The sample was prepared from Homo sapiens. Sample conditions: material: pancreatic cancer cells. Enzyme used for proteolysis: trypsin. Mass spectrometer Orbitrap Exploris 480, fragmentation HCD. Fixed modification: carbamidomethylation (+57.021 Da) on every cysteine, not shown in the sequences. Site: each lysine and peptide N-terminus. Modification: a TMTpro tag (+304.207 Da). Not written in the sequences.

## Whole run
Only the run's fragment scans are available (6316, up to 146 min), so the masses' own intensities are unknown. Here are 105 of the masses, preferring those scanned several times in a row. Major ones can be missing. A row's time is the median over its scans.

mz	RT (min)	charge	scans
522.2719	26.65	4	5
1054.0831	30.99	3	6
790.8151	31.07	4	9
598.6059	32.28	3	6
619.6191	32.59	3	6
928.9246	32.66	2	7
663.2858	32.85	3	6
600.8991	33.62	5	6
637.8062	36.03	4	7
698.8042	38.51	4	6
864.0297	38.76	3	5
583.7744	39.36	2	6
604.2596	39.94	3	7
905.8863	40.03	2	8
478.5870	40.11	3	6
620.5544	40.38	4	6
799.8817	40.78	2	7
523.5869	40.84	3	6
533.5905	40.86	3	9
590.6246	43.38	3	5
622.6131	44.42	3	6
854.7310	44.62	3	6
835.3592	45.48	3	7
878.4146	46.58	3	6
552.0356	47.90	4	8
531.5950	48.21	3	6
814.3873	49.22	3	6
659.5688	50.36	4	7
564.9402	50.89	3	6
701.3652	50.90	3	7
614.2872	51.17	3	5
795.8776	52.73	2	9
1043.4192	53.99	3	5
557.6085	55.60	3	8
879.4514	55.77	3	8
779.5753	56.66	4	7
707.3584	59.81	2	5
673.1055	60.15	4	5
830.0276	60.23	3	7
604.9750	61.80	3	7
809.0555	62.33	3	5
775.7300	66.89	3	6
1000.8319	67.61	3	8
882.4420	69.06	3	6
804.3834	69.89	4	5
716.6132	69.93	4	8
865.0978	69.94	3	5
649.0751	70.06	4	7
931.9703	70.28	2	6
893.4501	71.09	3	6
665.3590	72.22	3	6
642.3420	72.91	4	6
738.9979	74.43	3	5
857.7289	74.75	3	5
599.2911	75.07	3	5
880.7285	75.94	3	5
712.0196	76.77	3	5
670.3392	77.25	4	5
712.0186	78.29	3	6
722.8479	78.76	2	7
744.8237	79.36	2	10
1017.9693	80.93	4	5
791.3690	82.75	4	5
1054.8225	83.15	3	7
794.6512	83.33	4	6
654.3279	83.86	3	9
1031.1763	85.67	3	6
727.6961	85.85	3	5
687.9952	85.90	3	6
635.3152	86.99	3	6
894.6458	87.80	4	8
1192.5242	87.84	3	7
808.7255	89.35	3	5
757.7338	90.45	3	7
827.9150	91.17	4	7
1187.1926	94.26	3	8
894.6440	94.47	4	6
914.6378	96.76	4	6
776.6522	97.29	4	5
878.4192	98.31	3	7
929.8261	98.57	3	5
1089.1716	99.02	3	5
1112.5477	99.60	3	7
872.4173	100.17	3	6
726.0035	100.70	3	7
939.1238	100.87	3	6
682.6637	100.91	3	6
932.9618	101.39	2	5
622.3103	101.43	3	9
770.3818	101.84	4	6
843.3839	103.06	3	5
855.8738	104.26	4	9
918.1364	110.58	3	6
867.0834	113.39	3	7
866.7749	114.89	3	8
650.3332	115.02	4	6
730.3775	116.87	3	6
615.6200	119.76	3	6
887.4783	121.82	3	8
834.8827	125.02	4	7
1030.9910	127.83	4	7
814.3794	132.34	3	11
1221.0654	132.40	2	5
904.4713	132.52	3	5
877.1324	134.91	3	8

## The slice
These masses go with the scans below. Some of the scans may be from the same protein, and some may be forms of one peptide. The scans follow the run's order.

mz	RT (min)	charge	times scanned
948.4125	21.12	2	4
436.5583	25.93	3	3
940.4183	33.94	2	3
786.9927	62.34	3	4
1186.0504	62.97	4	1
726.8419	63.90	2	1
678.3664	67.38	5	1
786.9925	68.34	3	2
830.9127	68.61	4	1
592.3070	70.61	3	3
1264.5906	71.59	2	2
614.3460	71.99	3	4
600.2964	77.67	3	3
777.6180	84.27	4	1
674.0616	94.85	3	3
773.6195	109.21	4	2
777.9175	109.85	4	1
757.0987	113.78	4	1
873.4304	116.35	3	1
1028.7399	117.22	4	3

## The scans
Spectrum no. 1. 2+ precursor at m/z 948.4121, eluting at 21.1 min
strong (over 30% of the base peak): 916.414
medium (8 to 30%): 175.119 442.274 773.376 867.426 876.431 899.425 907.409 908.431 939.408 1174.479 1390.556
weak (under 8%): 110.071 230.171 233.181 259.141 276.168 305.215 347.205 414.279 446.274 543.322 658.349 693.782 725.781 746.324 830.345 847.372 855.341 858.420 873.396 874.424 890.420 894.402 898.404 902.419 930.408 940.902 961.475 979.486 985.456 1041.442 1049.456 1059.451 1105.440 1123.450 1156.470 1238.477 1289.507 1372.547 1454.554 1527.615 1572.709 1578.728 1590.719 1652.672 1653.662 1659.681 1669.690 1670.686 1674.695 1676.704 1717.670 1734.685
Peak identities:
- y_1, 175.119
- y_2, 276.168
- y_3, 347.205
- y_4, 446.274
- y_6, 746.324
- y_7, 847.372
- y_9, 1123.450
- y_10, 1238.477
- y_12, 1454.554
- b_1, 442.274
- b_2, 543.322
- b_3, 658.349
- b_4, 773.376
- b_5, 902.419
- b_6, 1049.456
- b_9^2+, 725.781
- y_2-17, 259.141
- y_7-17, 830.345
- y_8-64, 930.408
- y_9-64, 1059.451
- y_9-18, 1105.440
- y_10-64, 1174.479
- y_11-64, 1289.507
- y_12-64, 1390.556
- b_6-64, 985.456
- a_1, 414.279
- a_5, 874.424
- prec-98^2+, 899.425
- prec-64^2+, 916.414
- prec-18^2+, 939.408
- imm H, 110.071
- whole tag, 305.215
Plausible peptides: {"HTDDEM[Oxidation]TGY[Phospho]VATR": "99%"}

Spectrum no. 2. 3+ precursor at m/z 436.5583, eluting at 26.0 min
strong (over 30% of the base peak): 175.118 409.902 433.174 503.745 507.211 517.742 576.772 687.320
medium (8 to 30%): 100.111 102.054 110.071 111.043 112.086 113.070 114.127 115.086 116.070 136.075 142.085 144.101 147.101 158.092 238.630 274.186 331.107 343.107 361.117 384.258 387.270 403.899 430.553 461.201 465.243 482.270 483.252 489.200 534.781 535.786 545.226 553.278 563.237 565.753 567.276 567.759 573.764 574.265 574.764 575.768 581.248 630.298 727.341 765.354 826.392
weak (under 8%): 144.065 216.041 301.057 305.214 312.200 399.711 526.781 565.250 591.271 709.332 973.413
Peak identities:
- y_1, 175.118
- y_2, 274.186
- y_3, 387.270
- y_4, 630.298
- y_5, 687.320
- b_1, 465.243
- b_4^2+, 461.201
- b_5^2+, 517.742
- b_6^2+, 567.276
- y_1-17, 158.092
- y_6-17, 826.392
- prec-98^3+, 403.899
- prec-18^3+, 430.553
- imm R-17, 112.086
- imm Y, 136.075
- imm Y(ph), 216.041
- whole tag, 305.214
Plausible peptides: {"CRGY[Phospho]LVR": "99%"}

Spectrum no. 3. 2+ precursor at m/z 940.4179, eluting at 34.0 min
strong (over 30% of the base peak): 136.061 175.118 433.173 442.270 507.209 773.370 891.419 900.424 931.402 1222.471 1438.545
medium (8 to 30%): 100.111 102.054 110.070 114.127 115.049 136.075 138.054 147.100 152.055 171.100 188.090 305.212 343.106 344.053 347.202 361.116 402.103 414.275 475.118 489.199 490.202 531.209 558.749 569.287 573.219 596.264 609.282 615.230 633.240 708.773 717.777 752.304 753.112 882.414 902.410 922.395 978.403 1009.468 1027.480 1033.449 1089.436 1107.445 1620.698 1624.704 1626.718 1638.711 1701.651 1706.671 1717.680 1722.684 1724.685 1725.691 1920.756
Against scan 1, the neutral mass is about 15.99 Da lighter. Recurring here: that scan's b_1, b_4, b_5, y_1 and y_3. Moved by the same mass, divided by the ion's charge: scan 1's b_6 to 1033.449, b_9^2+ to 717.777, y_9 to 1107.445, y_10 to 1222.471, y_12 to 1438.545.
Peak identities:
- y_1, 175.118
- y_3, 347.202
- y_8, 978.403
- y_9, 1107.445
- y_10, 1222.471
- y_12, 1438.545
- b_1, 442.270
- b_4, 773.370
- b_5, 902.410
- b_6, 1033.449
- b_8^2+, 596.264
- b_9^2+, 717.777
- y_9-18, 1089.436
- b_7-18^2+, 558.749
- b_9-18^2+, 708.773
- a_1, 414.275
- prec-98^2+, 891.419
- prec-18^2+, 931.402
- int(TGY[Phospho]), 402.103
- imm E, 102.054
- imm H, 110.070
- imm Y, 136.075
- whole tag, 305.212
Plausible peptides: {"HTDDEMTGY[Phospho]VATR": "99%"}

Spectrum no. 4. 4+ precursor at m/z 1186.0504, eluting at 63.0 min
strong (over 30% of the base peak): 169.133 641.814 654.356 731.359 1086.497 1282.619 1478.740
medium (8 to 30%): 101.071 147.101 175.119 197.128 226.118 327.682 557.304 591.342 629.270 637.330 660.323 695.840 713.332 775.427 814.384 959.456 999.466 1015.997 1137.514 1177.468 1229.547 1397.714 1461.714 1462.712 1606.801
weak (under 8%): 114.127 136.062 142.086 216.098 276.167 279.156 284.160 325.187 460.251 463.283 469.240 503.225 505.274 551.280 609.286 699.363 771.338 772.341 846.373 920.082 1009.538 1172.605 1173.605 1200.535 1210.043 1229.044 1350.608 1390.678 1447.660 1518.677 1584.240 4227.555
Peak identities:
- y_1, 175.119
- b_9, 1282.619
- b_27^2+, 1606.801
- imm Q, 101.071
Plausible peptides: {"MMWNISAGSSSEAILNTM[Oxidation]SQELVPASRVALAGEY[Phospho]GAVTY[Phospho]R": "35%"}

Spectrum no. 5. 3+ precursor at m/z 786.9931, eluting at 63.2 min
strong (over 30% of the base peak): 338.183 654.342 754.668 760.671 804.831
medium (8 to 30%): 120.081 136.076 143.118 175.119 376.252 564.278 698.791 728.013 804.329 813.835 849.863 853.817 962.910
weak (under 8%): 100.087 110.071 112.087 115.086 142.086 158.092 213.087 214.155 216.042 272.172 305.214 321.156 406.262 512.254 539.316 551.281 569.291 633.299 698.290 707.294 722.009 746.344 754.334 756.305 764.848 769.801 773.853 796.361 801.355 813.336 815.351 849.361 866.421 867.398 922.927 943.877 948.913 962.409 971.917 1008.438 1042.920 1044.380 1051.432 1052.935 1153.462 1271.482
Peak identities:
- y_1, 175.119
- y_2, 338.183
- y_4, 564.278
- b_1, 376.252
- b_2, 539.316
- b_3, 654.342
- b_5, 866.421
- y_1-17, 158.092
- y_2-17, 321.156
- y_5-98, 633.299
- y_6-98, 796.361
- y_7-98, 867.398
- y_8-98^2+, 512.254
- y_10-98^2+, 698.290
- y_12-98^2+, 804.329
- b_11-98^2+, 849.361
- b_13-98^2+, 962.409
- prec-98^3+, 754.334
- imm R-17, 112.087
- imm Y, 136.076
- imm Y(ph), 216.042
- whole tag, 305.214
Plausible peptides: {"AYDPDY[Phospho]ERAYS[Phospho]PEYR": "99%"}

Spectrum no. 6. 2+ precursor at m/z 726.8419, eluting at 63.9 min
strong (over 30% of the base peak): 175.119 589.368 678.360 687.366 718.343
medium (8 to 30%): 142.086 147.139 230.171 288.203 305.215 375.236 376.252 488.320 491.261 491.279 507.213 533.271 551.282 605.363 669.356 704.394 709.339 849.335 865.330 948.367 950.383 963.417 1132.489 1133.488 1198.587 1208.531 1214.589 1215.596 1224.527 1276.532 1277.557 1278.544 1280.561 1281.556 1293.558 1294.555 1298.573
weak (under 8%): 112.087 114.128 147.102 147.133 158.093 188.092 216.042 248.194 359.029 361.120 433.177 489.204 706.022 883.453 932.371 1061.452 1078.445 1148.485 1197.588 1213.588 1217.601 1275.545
Peak identities: none made
Plausible peptides: no reliable match

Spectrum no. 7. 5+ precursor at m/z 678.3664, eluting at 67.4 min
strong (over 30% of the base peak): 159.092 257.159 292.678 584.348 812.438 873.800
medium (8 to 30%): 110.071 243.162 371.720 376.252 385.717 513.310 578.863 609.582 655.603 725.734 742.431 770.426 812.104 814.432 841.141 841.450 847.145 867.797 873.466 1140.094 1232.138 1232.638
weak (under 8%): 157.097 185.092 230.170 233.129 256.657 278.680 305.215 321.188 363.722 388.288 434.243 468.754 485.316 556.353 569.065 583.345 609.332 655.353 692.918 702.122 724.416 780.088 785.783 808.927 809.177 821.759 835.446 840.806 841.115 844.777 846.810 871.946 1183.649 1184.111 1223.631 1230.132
Peak identities:
- y_15^3+, 873.466
- b_1, 376.252
- b_2, 513.310
- b_2^2+, 257.159
- b_3, 584.348
- b_3^2+, 292.678
- b_4^2+, 321.188
- a_2, 485.316
- a_3, 556.353
- imm H, 110.071
- whole tag, 305.215
Plausible peptides: {"AHAGEKPYGCSECGKAFSSK": "90%"}

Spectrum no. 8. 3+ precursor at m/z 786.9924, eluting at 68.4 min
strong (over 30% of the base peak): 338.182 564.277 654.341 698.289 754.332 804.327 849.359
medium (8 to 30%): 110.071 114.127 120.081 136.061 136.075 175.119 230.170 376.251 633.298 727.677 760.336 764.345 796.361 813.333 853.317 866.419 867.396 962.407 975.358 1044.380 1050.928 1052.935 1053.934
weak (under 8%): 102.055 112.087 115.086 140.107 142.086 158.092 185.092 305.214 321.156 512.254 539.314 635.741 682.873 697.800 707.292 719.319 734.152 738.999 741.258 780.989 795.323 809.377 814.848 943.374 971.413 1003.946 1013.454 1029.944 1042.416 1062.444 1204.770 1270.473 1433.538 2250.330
The same precursor as scan 5, but 5 min later. Recurring here: scan 5's b_1, b_2, b_3, b_5, y_1, y_2 and y_4.
Peak identities:
- y_1, 175.119
- y_2, 338.182
- y_4, 564.277
- y_12^2+, 853.317
- b_1, 376.251
- b_2, 539.314
- b_3, 654.341
- b_5, 866.419
- b_8^2+, 697.800
- b_10^2+, 814.848
- y_1-17, 158.092
- y_2-17, 321.156
- y_5-98, 633.298
- y_6-98, 796.361
- y_7-98, 867.396
- y_8-98^2+, 512.254
- y_10-98^2+, 698.289
- y_12-98^2+, 804.327
- y_14-98^2+, 943.374
- b_11-98^2+, 849.359
- b_13-98^2+, 962.407
- prec-98^3+, 754.332
- prec-18^3+, 780.989
- int(PDY[Phospho]ER), 741.258
- imm E, 102.055
- imm R-17, 112.087
- imm Y, 136.075
- whole tag, 305.214
Plausible peptides: {"AYDPDY[Phospho]ERAYS[Phospho]PEYR": "99%"}

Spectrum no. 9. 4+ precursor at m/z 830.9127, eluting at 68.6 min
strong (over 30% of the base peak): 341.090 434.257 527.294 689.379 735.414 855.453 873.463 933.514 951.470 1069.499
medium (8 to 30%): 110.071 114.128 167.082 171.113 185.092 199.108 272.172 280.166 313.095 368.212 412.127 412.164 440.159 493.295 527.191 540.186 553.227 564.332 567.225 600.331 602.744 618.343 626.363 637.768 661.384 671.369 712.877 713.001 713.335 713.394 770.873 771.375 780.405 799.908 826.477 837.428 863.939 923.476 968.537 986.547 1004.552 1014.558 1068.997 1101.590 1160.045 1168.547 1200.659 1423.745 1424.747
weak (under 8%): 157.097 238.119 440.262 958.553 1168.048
Peak identities:
- y_2, 272.172
- y_4, 440.262
- y_7, 735.414
- y_7^2+, 368.212
- y_9, 933.514
- y_10, 1004.552
- y_15, 1423.745
- y_21^2+, 1068.997
- y_21^3+, 713.001
- y_23^2+, 1168.048
- b_1, 434.257
- b_3, 618.343
- b_4, 689.379
- b_6, 873.463
- b_7, 986.547
- b_3-18, 600.331
- b_4-18, 671.369
- b_6-18, 855.453
- b_7-18, 968.537
- a_4, 661.384
- a_7, 958.553
- int(PAY[Phospho]), 412.127
- int(PAY[Phospho]Q), 540.186
- imm H, 110.071
- y_21^3+ isotope, 713.335
- y_23^2+ isotope, 1168.547
- y_15 isotope, 1424.747
Plausible peptides: {"EPSAPSIPTPAY[Phospho]QSSPAGGHAPTPPTPAPR": "85%"}

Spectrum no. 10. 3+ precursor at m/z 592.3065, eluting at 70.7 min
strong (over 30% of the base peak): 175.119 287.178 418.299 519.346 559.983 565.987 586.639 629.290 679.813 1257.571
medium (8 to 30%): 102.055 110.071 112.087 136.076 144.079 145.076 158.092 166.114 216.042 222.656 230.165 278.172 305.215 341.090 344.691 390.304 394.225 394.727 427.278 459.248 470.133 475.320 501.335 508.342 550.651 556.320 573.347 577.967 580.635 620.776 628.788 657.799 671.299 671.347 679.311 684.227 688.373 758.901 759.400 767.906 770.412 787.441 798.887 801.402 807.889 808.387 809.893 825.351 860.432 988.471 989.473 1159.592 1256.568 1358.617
Peak identities:
- y_1, 175.119
- y_2^2+, 166.114
- y_3^2+, 222.656
- y_4, 573.347
- y_4^2+, 287.178
- y_5, 688.373
- y_5^2+, 344.691
- y_6, 787.441
- y_6^2+, 394.225
- y_9, 1256.568
- y_9^2+, 628.788
- y_10^2+, 679.311
- b_1, 418.299
- b_2, 519.346
- b_5, 988.471
- y_1-17, 158.092
- y_3-17, 427.278
- y_4-17, 556.320
- y_4-18^2+, 278.172
- y_5-17, 671.347
- y_6-17, 770.412
- b_2-18, 501.335
- a_1, 390.304
- int(PY[Phospho]), 341.090
- int(PY[Phospho]E), 470.133
- int(PY[Phospho]EVD), 684.227
- imm E, 102.055
- imm R-17, 112.087
- imm Y, 136.076
- imm Y(ph), 216.042
- whole tag, 305.215
- b_5 isotope, 989.473
Plausible peptides: {"LTPY[Phospho]EVDELRR": "99%"}

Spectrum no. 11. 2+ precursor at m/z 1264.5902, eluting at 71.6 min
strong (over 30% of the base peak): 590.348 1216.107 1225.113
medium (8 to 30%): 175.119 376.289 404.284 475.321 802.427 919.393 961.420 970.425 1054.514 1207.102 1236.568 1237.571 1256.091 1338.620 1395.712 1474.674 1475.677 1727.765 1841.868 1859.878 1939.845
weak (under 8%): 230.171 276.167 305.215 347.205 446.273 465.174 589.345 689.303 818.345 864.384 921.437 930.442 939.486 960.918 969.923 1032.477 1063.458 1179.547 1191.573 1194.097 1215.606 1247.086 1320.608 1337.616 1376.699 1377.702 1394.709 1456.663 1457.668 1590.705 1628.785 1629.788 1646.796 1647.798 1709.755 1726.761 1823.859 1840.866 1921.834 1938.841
Peak identities:
- y_1, 175.119
- y_2, 276.167
- y_3, 347.205
- y_4, 446.273
- y_5, 689.303
- y_6, 818.345
- y_7, 919.393
- y_8, 1032.477
- y_9, 1179.547
- y_10, 1236.568
- y_11, 1337.616
- y_12, 1474.674
- y_14, 1726.761
- y_16, 1938.841
- y_16^2+, 969.923
- b_1, 404.284
- b_2, 475.321
- b_3, 590.348
- b_5, 802.427
- b_6, 939.486
- b_7, 1054.514
- b_8, 1191.573
- y_12-18, 1456.663
- y_16-18^2+, 960.918
- y_16-17^2+, 961.420
- a_1, 376.289
- prec-98^2+, 1215.606
- prec-17^2+, 1256.091
- int(DPDH), 465.174
- whole tag, 305.215
- y_10 isotope, 1237.571
- y_11 isotope, 1338.620
- y_12-18 isotope, 1457.668
- y_12 isotope, 1475.677
Plausible peptides: {"VADPDHDHTGFLTEY[Phospho]VATR": "99%"}

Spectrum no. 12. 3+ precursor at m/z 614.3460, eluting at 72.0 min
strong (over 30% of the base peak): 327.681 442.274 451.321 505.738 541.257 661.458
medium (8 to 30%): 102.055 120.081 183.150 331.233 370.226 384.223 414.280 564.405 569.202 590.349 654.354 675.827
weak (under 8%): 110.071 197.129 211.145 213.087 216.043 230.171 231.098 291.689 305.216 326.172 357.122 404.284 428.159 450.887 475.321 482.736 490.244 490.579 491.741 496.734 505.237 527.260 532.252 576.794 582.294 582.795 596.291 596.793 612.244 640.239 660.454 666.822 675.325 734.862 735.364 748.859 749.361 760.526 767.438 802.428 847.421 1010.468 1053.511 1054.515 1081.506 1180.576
Peak identities:
- y_1, 451.321
- y_2, 564.405
- y_3, 661.458
- y_3^2+, 331.233
- y_4, 760.526
- b_1, 442.274
- b_3, 654.354
- b_3^2+, 327.681
- b_4, 767.438
- b_4^2+, 384.223
- b_5, 1010.468
- b_5^2+, 505.738
- b_6, 1081.506
- b_6^2+, 541.257
- b_7, 1180.576
- b_5-18^2+, 496.734
- b_6-18^2+, 532.252
- a_1, 414.280
- a_6, 1053.511
- int(PI-28), 183.150
- int(VP), 197.129
- int(PI), 211.145
- int(PD), 213.087
- int(PDI), 326.172
- int(IY[Phospho]), 357.122
- int(IY[Phospho]A), 428.159
- int(PDIY[Phospho]), 569.202
- int(PDIY[Phospho]A), 640.239
- imm H, 110.071
- imm Y(ph), 216.043
- whole tag, 305.216
- a_6 isotope, 1054.515
Plausible peptides: {"HPDIY[Phospho]AVPIK": "99%"}

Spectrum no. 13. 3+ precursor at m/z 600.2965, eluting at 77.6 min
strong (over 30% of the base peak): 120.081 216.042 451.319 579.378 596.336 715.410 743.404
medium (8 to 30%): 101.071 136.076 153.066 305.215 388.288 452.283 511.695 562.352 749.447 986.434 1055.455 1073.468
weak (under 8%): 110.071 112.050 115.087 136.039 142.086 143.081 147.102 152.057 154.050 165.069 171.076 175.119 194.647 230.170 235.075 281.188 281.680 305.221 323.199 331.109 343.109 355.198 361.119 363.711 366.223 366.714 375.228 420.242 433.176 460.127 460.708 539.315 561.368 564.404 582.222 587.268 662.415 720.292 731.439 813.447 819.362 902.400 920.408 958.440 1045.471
Peak identities:
- y_1, 451.319
- y_2, 579.378
- y_3^2+, 363.711
- y_4, 813.447
- b_1, 452.283
- b_2, 539.315
- b_3, 596.336
- b_4, 743.404
- b_5, 986.434
- b_6, 1073.468
- y_2-18, 561.368
- y_2-17, 562.352
- y_2-17^2+, 281.680
- y_3-64, 662.415
- y_3-17^2+, 355.198
- y_4-64, 749.447
- b_6-18, 1055.455
- a_4, 715.410
- a_5, 958.440
- a_6, 1045.471
- int(SM[Oxidation]), 235.075
- imm Q, 101.071
- imm F, 120.081
- imm Y, 136.076
- imm Y(ph), 216.042
- whole tag, 305.215
Plausible peptides: {"FSGFY[Phospho]SM[Oxidation]QK": "99%"}

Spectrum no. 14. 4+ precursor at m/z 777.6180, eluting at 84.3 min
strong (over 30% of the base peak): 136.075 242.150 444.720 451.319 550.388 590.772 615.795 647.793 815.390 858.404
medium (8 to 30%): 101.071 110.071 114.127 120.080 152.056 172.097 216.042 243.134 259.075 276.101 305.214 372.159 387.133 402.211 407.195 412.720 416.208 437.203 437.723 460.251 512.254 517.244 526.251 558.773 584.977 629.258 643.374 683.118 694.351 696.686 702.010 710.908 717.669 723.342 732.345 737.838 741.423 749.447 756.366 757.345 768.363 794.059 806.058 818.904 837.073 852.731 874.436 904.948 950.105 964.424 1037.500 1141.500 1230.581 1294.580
Peak identities:
- y_3, 407.195
- b_3, 694.351
- b_4^2+, 416.208
- b_5^2+, 444.720
- b_6^2+, 526.251
- b_7^2+, 590.772
- b_8, 1294.580
- b_8^2+, 647.793
- b_12^3+, 723.342
- b_14^3+, 815.390
- b_15^3+, 858.404
- b_17^3+, 950.105
- y_2-18, 242.150
- y_2-17, 243.134
- b_6-18^2+, 517.244
- b_8-64, 1230.581
- b_10-18^2+, 737.838
- int(PTY[Phospho]K), 874.436
- int(PTY[Phospho]KY), 1037.500
- imm Q, 101.071
- imm H, 110.071
- imm Y, 136.075
- imm Y(ph), 216.042
- whole tag, 305.214
Plausible peptides: {"M[Oxidation]QNHGYENPTY[Phospho]KYLEQM[Oxidation]QI": "40%", "M[Oxidation]QNHGYENPTYKY[Phospho]LEQM[Oxidation]QI": "30%", "M[Oxidation]QNHGYENPT[Phospho]YKYLEQM[Oxidation]QI": "30%"}
Positional isomers that this scan does not fully resolve.

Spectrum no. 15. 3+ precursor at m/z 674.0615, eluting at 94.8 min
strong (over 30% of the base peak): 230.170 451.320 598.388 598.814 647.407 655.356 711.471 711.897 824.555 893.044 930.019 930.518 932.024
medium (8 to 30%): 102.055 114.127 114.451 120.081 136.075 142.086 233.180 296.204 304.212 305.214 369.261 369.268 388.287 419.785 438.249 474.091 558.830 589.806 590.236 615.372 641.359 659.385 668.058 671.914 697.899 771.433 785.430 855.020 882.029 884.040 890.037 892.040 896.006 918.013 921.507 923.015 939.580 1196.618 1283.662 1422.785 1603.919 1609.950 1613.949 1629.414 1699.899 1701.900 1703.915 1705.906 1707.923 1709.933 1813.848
Peak identities:
- y_1, 451.320
- y_2, 598.388
- y_3, 711.471
- y_4, 824.555
- y_5, 939.580
- y_7, 1283.662
- b_1^2+, 369.261
- b_2^2+, 419.785
- b_4, 1196.618
- b_4^2+, 598.814
- b_5^2+, 655.356
- b_6, 1422.785
- b_6^2+, 711.897
- b_7^2+, 785.430
- b_4-18^2+, 589.806
- prec-18^3+, 668.058
- imm F, 120.081
- imm Y, 136.075
- whole tag, 305.214
Plausible peptides: {"KTY[Phospho]DLLFK": "99%"}

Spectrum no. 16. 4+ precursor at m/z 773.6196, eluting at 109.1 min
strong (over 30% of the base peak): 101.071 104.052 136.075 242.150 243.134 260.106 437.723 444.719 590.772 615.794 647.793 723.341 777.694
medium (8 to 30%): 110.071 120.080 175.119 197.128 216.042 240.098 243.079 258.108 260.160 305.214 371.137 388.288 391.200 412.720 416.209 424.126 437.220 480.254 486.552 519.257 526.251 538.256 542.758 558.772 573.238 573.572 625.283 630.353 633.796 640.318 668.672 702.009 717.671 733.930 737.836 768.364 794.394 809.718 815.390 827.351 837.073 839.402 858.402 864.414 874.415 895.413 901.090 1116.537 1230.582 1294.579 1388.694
Peak identities:
- y_2, 260.160
- y_3, 391.200
- y_4, 519.257
- b_4^2+, 416.209
- b_5^2+, 444.719
- b_6^2+, 526.251
- b_7^2+, 590.772
- b_8, 1294.579
- b_8^2+, 647.793
- b_12^3+, 723.341
- b_13^3+, 777.694
- b_14^3+, 815.390
- b_15^3+, 858.402
- b_16^3+, 901.090
- y_2-18, 242.150
- y_2-17, 243.134
- b_3-64, 630.353
- b_7-64, 1116.537
- b_8-64, 1230.582
- b_10-18^2+, 737.836
- int(EQ-18), 240.098
- int(EQ), 258.108
- int(QM), 260.106
- int(Y[Phospho]KY), 839.402
- imm Q, 101.071
- imm M, 104.052
- imm H, 110.071
- imm Y, 136.075
- imm Y(ph), 216.042
- whole tag, 305.214
Plausible peptides: {"M[Oxidation]QNHGYENPTY[Phospho]KYLEQMQI": "45%", "M[Oxidation]QNHGYENPTYKY[Phospho]LEQMQI": "40%", "M[Oxidation]QNHGYENPT[Phospho]YKYLEQMQI": "15%"}
Positional isomers that this scan does not fully resolve.

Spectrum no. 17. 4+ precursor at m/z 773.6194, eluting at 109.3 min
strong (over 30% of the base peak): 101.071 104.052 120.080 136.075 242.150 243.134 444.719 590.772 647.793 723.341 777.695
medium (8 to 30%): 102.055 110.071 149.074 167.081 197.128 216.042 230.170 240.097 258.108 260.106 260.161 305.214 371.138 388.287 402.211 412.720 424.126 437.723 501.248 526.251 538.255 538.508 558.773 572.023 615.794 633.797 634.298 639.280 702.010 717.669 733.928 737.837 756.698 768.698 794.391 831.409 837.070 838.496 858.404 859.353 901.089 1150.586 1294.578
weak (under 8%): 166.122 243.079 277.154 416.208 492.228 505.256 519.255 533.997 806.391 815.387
Peak identities:
- y_2, 260.161
- y_4, 519.255
- b_4, 831.409
- b_4^2+, 416.208
- b_5^2+, 444.719
- b_6^2+, 526.251
- b_7^2+, 590.772
- b_8, 1294.578
- b_8^2+, 647.793
- b_12^3+, 723.341
- b_13^3+, 777.695
- b_14^3+, 815.387
- b_15^3+, 858.404
- b_16^3+, 901.089
- y_2-18, 242.150
- y_2-17, 243.134
- y_4-18, 501.248
- b_8-17^2+, 639.280
- b_10-18^2+, 737.837
- b_11-18^2+, 859.353
- int(EQ-18), 240.097
- int(EQ), 258.108
- int(QM), 260.106
- int(YL), 277.154
- int(KYLE), 838.496
- int(PTY[Phospho]KYL), 1150.586
- imm Q, 101.071
- imm E, 102.055
- imm M, 104.052
- imm H, 110.071
- imm Y, 136.075
- imm Y(ph), 216.042
- whole tag, 305.214
Plausible peptides: {"M[Oxidation]QNHGYENPTY[Phospho]KYLEQMQI": "40%", "M[Oxidation]QNHGYENPTYKY[Phospho]LEQMQI": "35%", "M[Oxidation]QNHGYENPT[Phospho]YKYLEQMQI": "20%"}
Positional isomers that this scan does not fully resolve.

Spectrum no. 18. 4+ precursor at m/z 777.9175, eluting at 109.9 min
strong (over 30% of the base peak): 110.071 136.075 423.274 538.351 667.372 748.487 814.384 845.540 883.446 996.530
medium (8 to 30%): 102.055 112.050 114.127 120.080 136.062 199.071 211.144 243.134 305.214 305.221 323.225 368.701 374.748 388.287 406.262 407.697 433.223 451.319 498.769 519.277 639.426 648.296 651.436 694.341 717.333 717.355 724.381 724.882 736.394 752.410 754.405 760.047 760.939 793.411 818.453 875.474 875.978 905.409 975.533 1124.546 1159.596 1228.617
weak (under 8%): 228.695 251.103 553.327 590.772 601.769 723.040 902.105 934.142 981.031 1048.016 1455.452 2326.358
Peak identities:
- y_1, 451.319
- y_2, 538.351
- y_3, 651.436
- y_4, 748.487
- y_4^2+, 374.748
- y_5, 845.540
- y_5^2+, 423.274
- y_6^2+, 639.426
- y_7^2+, 760.939
- y_8^2+, 818.453
- y_9^2+, 875.474
- y_11^2+, 975.533
- b_1, 406.262
- b_2, 553.327
- b_3, 667.372
- b_4, 754.405
- b_5, 883.446
- b_6, 996.530
- b_7, 1159.596
- b_4-18, 736.394
- b_8-18, 1228.617
- int(PI), 211.144
- int(EL), 243.134
- int(YS), 251.103
- int(NDY[Phospho]K), 905.409
- imm E, 102.055
- imm F, 120.080
- imm Y, 136.075
- whole tag, 305.214
- y_9^2+ isotope, 875.978
Plausible peptides: {"TFNSELYSLNDY[Phospho]KPPISK": "99%"}

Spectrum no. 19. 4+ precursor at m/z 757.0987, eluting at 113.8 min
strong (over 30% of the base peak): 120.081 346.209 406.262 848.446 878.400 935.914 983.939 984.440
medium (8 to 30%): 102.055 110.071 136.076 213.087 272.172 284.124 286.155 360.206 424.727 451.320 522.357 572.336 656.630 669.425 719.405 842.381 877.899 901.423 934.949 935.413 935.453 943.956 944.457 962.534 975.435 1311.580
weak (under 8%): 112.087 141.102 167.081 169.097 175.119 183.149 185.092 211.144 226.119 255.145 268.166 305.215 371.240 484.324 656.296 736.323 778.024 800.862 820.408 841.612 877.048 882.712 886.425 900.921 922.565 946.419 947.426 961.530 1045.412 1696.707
Peak identities:
- y_1, 175.119
- y_2, 272.172
- y_3, 371.240
- y_4, 484.324
- y_10, 1311.580
- y_10^2+, 656.296
- y_13^2+, 842.381
- y_14^2+, 877.899
- y_15^2+, 935.413
- y_16^2+, 983.939
- b_1, 406.262
- b_5, 946.419
- y_2-17, 255.145
- y_16-17^2+, 975.435
- b_3-98, 572.336
- b_4-98, 719.405
- b_5-98, 848.446
- b_6-98, 961.530
- int(PDA), 284.124
- imm E, 102.055
- imm R-17, 112.087
- imm F, 120.081
- imm Y, 136.076
- whole tag, 305.215
- y_14^2+ isotope, 878.400
- b_5 isotope, 947.426
- y_16^2+ isotope, 984.440
Plausible peptides: {"TPS[Phospho]FELPDASERPPTY[Phospho]CELVPR": "95%"}

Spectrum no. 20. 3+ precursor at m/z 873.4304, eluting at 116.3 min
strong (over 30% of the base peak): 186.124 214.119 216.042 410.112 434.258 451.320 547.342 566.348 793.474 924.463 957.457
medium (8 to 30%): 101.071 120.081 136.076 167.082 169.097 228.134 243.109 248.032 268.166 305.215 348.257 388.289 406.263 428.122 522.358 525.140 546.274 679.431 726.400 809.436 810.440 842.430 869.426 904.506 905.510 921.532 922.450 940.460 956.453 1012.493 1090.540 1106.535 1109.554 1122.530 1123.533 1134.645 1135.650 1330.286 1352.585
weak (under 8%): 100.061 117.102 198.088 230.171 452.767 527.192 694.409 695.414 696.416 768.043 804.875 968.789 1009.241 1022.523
Peak identities:
- y_1, 451.320
- b_1, 434.258
- b_2, 547.342
- b_5^2+, 452.767
- b_13-98^2+, 957.457
- a_1, 406.263
- imm Q, 101.071
- imm F, 120.081
- whole tag, 305.215
Plausible peptides: {"ELSRNQFS[Phospho]T[Phospho]M[Oxidation]SHLRK": "10%", "ELSRNQFS[Phospho]TM[Oxidation]S[Phospho]HLRK": "10%", "ELSRNQFST[Phospho]M[Oxidation]S[Phospho]HLRK": "10%"}
Positional isomers that this scan does not fully resolve.

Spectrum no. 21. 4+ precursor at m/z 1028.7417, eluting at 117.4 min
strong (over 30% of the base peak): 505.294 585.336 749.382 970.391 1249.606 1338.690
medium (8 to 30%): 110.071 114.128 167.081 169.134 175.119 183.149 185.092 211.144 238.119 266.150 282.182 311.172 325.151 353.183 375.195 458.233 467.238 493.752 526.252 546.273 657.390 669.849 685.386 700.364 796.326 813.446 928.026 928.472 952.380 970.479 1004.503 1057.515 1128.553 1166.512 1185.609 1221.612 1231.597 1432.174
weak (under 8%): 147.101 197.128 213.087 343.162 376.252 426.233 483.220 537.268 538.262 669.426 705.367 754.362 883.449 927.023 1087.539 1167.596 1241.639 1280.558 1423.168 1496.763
Peak identities:
- y_1, 175.119
- y_5, 585.336
- y_6, 700.364
- y_7, 813.446
- y_8, 928.472
- y_9, 1057.515
- y_10, 1128.553
- y_11, 1241.639
- y_12, 1338.690
- y_12^2+, 669.849
- y_13^2+, 705.367
- y_14, 1496.763
- y_27^2+, 1432.174
- b_1, 376.252
- b_2, 505.294
- b_4, 749.382
- b_7, 1004.503
- b_10, 1249.606
- y_27-18^2+, 1423.168
- b_4-64, 685.386
- b_10-64, 1185.609
- b_10-18, 1231.597
- a_10, 1221.612
- int(PS-18), 167.081
- int(PV-28), 169.134
- int(PL-28), 183.149
- int(PS), 185.092
- int(PV), 197.128
- int(PL), 211.144
- int(DP), 213.087
- int(APP), 266.150
- int(APL), 282.182
- int(PVN), 311.172
- int(PSAS), 343.162
- int(SAPP), 353.183
- int(PLAED), 526.252
Plausible peptides: {"AEPM[Oxidation]PSASSAPPASSLY[Phospho]SSPVNSSAPLAEDIDPELAR": "70%", "AEPM[Oxidation]PSASSAPPASSLYSS[Phospho]PVNSSAPLAEDIDPELAR": "10%"}
Positional isomers that this scan does not fully resolve.

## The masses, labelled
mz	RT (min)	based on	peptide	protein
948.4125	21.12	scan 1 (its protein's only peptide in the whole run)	HTDDEM[Oxidation]TGY[Phospho]VATR	MAPK14 (rests on one peptide)
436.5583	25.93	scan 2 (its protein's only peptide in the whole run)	CRGY[Phospho]LVR	IQGAP1 (or a close relative) (rests on one peptide)
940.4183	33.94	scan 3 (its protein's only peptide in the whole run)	HTDDEMTGY[Phospho]VATR	MAPK14 (rests on one peptide)
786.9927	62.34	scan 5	AYDPDY[Phospho]ERAYS[Phospho]PEYR	TJP2
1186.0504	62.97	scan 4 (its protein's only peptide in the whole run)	MMWNISAGSSSEAILNTM[Oxidation]SQELVPASRVALAGEY[Phospho]GAVTY[Phospho]R (only a guess)	PINK1, if the peptide is right (rests on one peptide)
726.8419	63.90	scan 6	unlabelled	-
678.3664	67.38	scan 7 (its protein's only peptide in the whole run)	AHAGEKPYGCSECGKAFSSK	ZNF26 (rests on one peptide)
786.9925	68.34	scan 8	AYDPDY[Phospho]ERAYS[Phospho]PEYR	TJP2
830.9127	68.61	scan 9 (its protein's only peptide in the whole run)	EPSAPSIPTPAY[Phospho]QSSPAGGHAPTPPTPAPR	PDCD6IP (rests on one peptide)
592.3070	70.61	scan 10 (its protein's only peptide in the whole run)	LTPY[Phospho]EVDELRR	DDX17 (rests on one peptide)
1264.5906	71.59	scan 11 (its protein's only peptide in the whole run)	VADPDHDHTGFLTEY[Phospho]VATR	MAPK1 (rests on one peptide)
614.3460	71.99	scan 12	HPDIY[Phospho]AVPIK	TJP2
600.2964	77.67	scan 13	FSGFY[Phospho]SM[Oxidation]QK	CRIM1
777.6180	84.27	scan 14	M[Oxidation]QNHGYENPTY[Phospho]KYLEQM[Oxidation]QI (site uncertain)	APLP2
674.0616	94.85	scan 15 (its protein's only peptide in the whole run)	KTY[Phospho]DLLFK	RAB10 (rests on one peptide)
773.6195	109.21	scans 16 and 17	M[Oxidation]QNHGYENPTY[Phospho]KYLEQMQI (site uncertain)	APLP2
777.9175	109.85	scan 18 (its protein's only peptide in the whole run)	TFNSELYSLNDY[Phospho]KPPISK	SCAF8 (rests on one peptide)
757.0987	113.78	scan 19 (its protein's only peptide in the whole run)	TPS[Phospho]FELPDASERPPTY[Phospho]CELVPR	SH2D3A (rests on one peptide)
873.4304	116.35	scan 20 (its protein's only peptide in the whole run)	ELSRNQFS[Phospho]T[Phospho]M[Oxidation]SHLRK (only a guess)	EBLN2, if the peptide is right (rests on one peptide)
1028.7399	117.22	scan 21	AEPM[Oxidation]PSASSAPPASSLY[Phospho]SSPVNSSAPLAEDIDPELAR (uncertain)	HGS, if the peptide is right

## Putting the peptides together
- Scans 5, 8 and 12: 2 peptides of Tight junction protein 2 (TJP2, Q9UDY2). These scans cover residues 256-270 and 1114-1123 of its 1190 residues.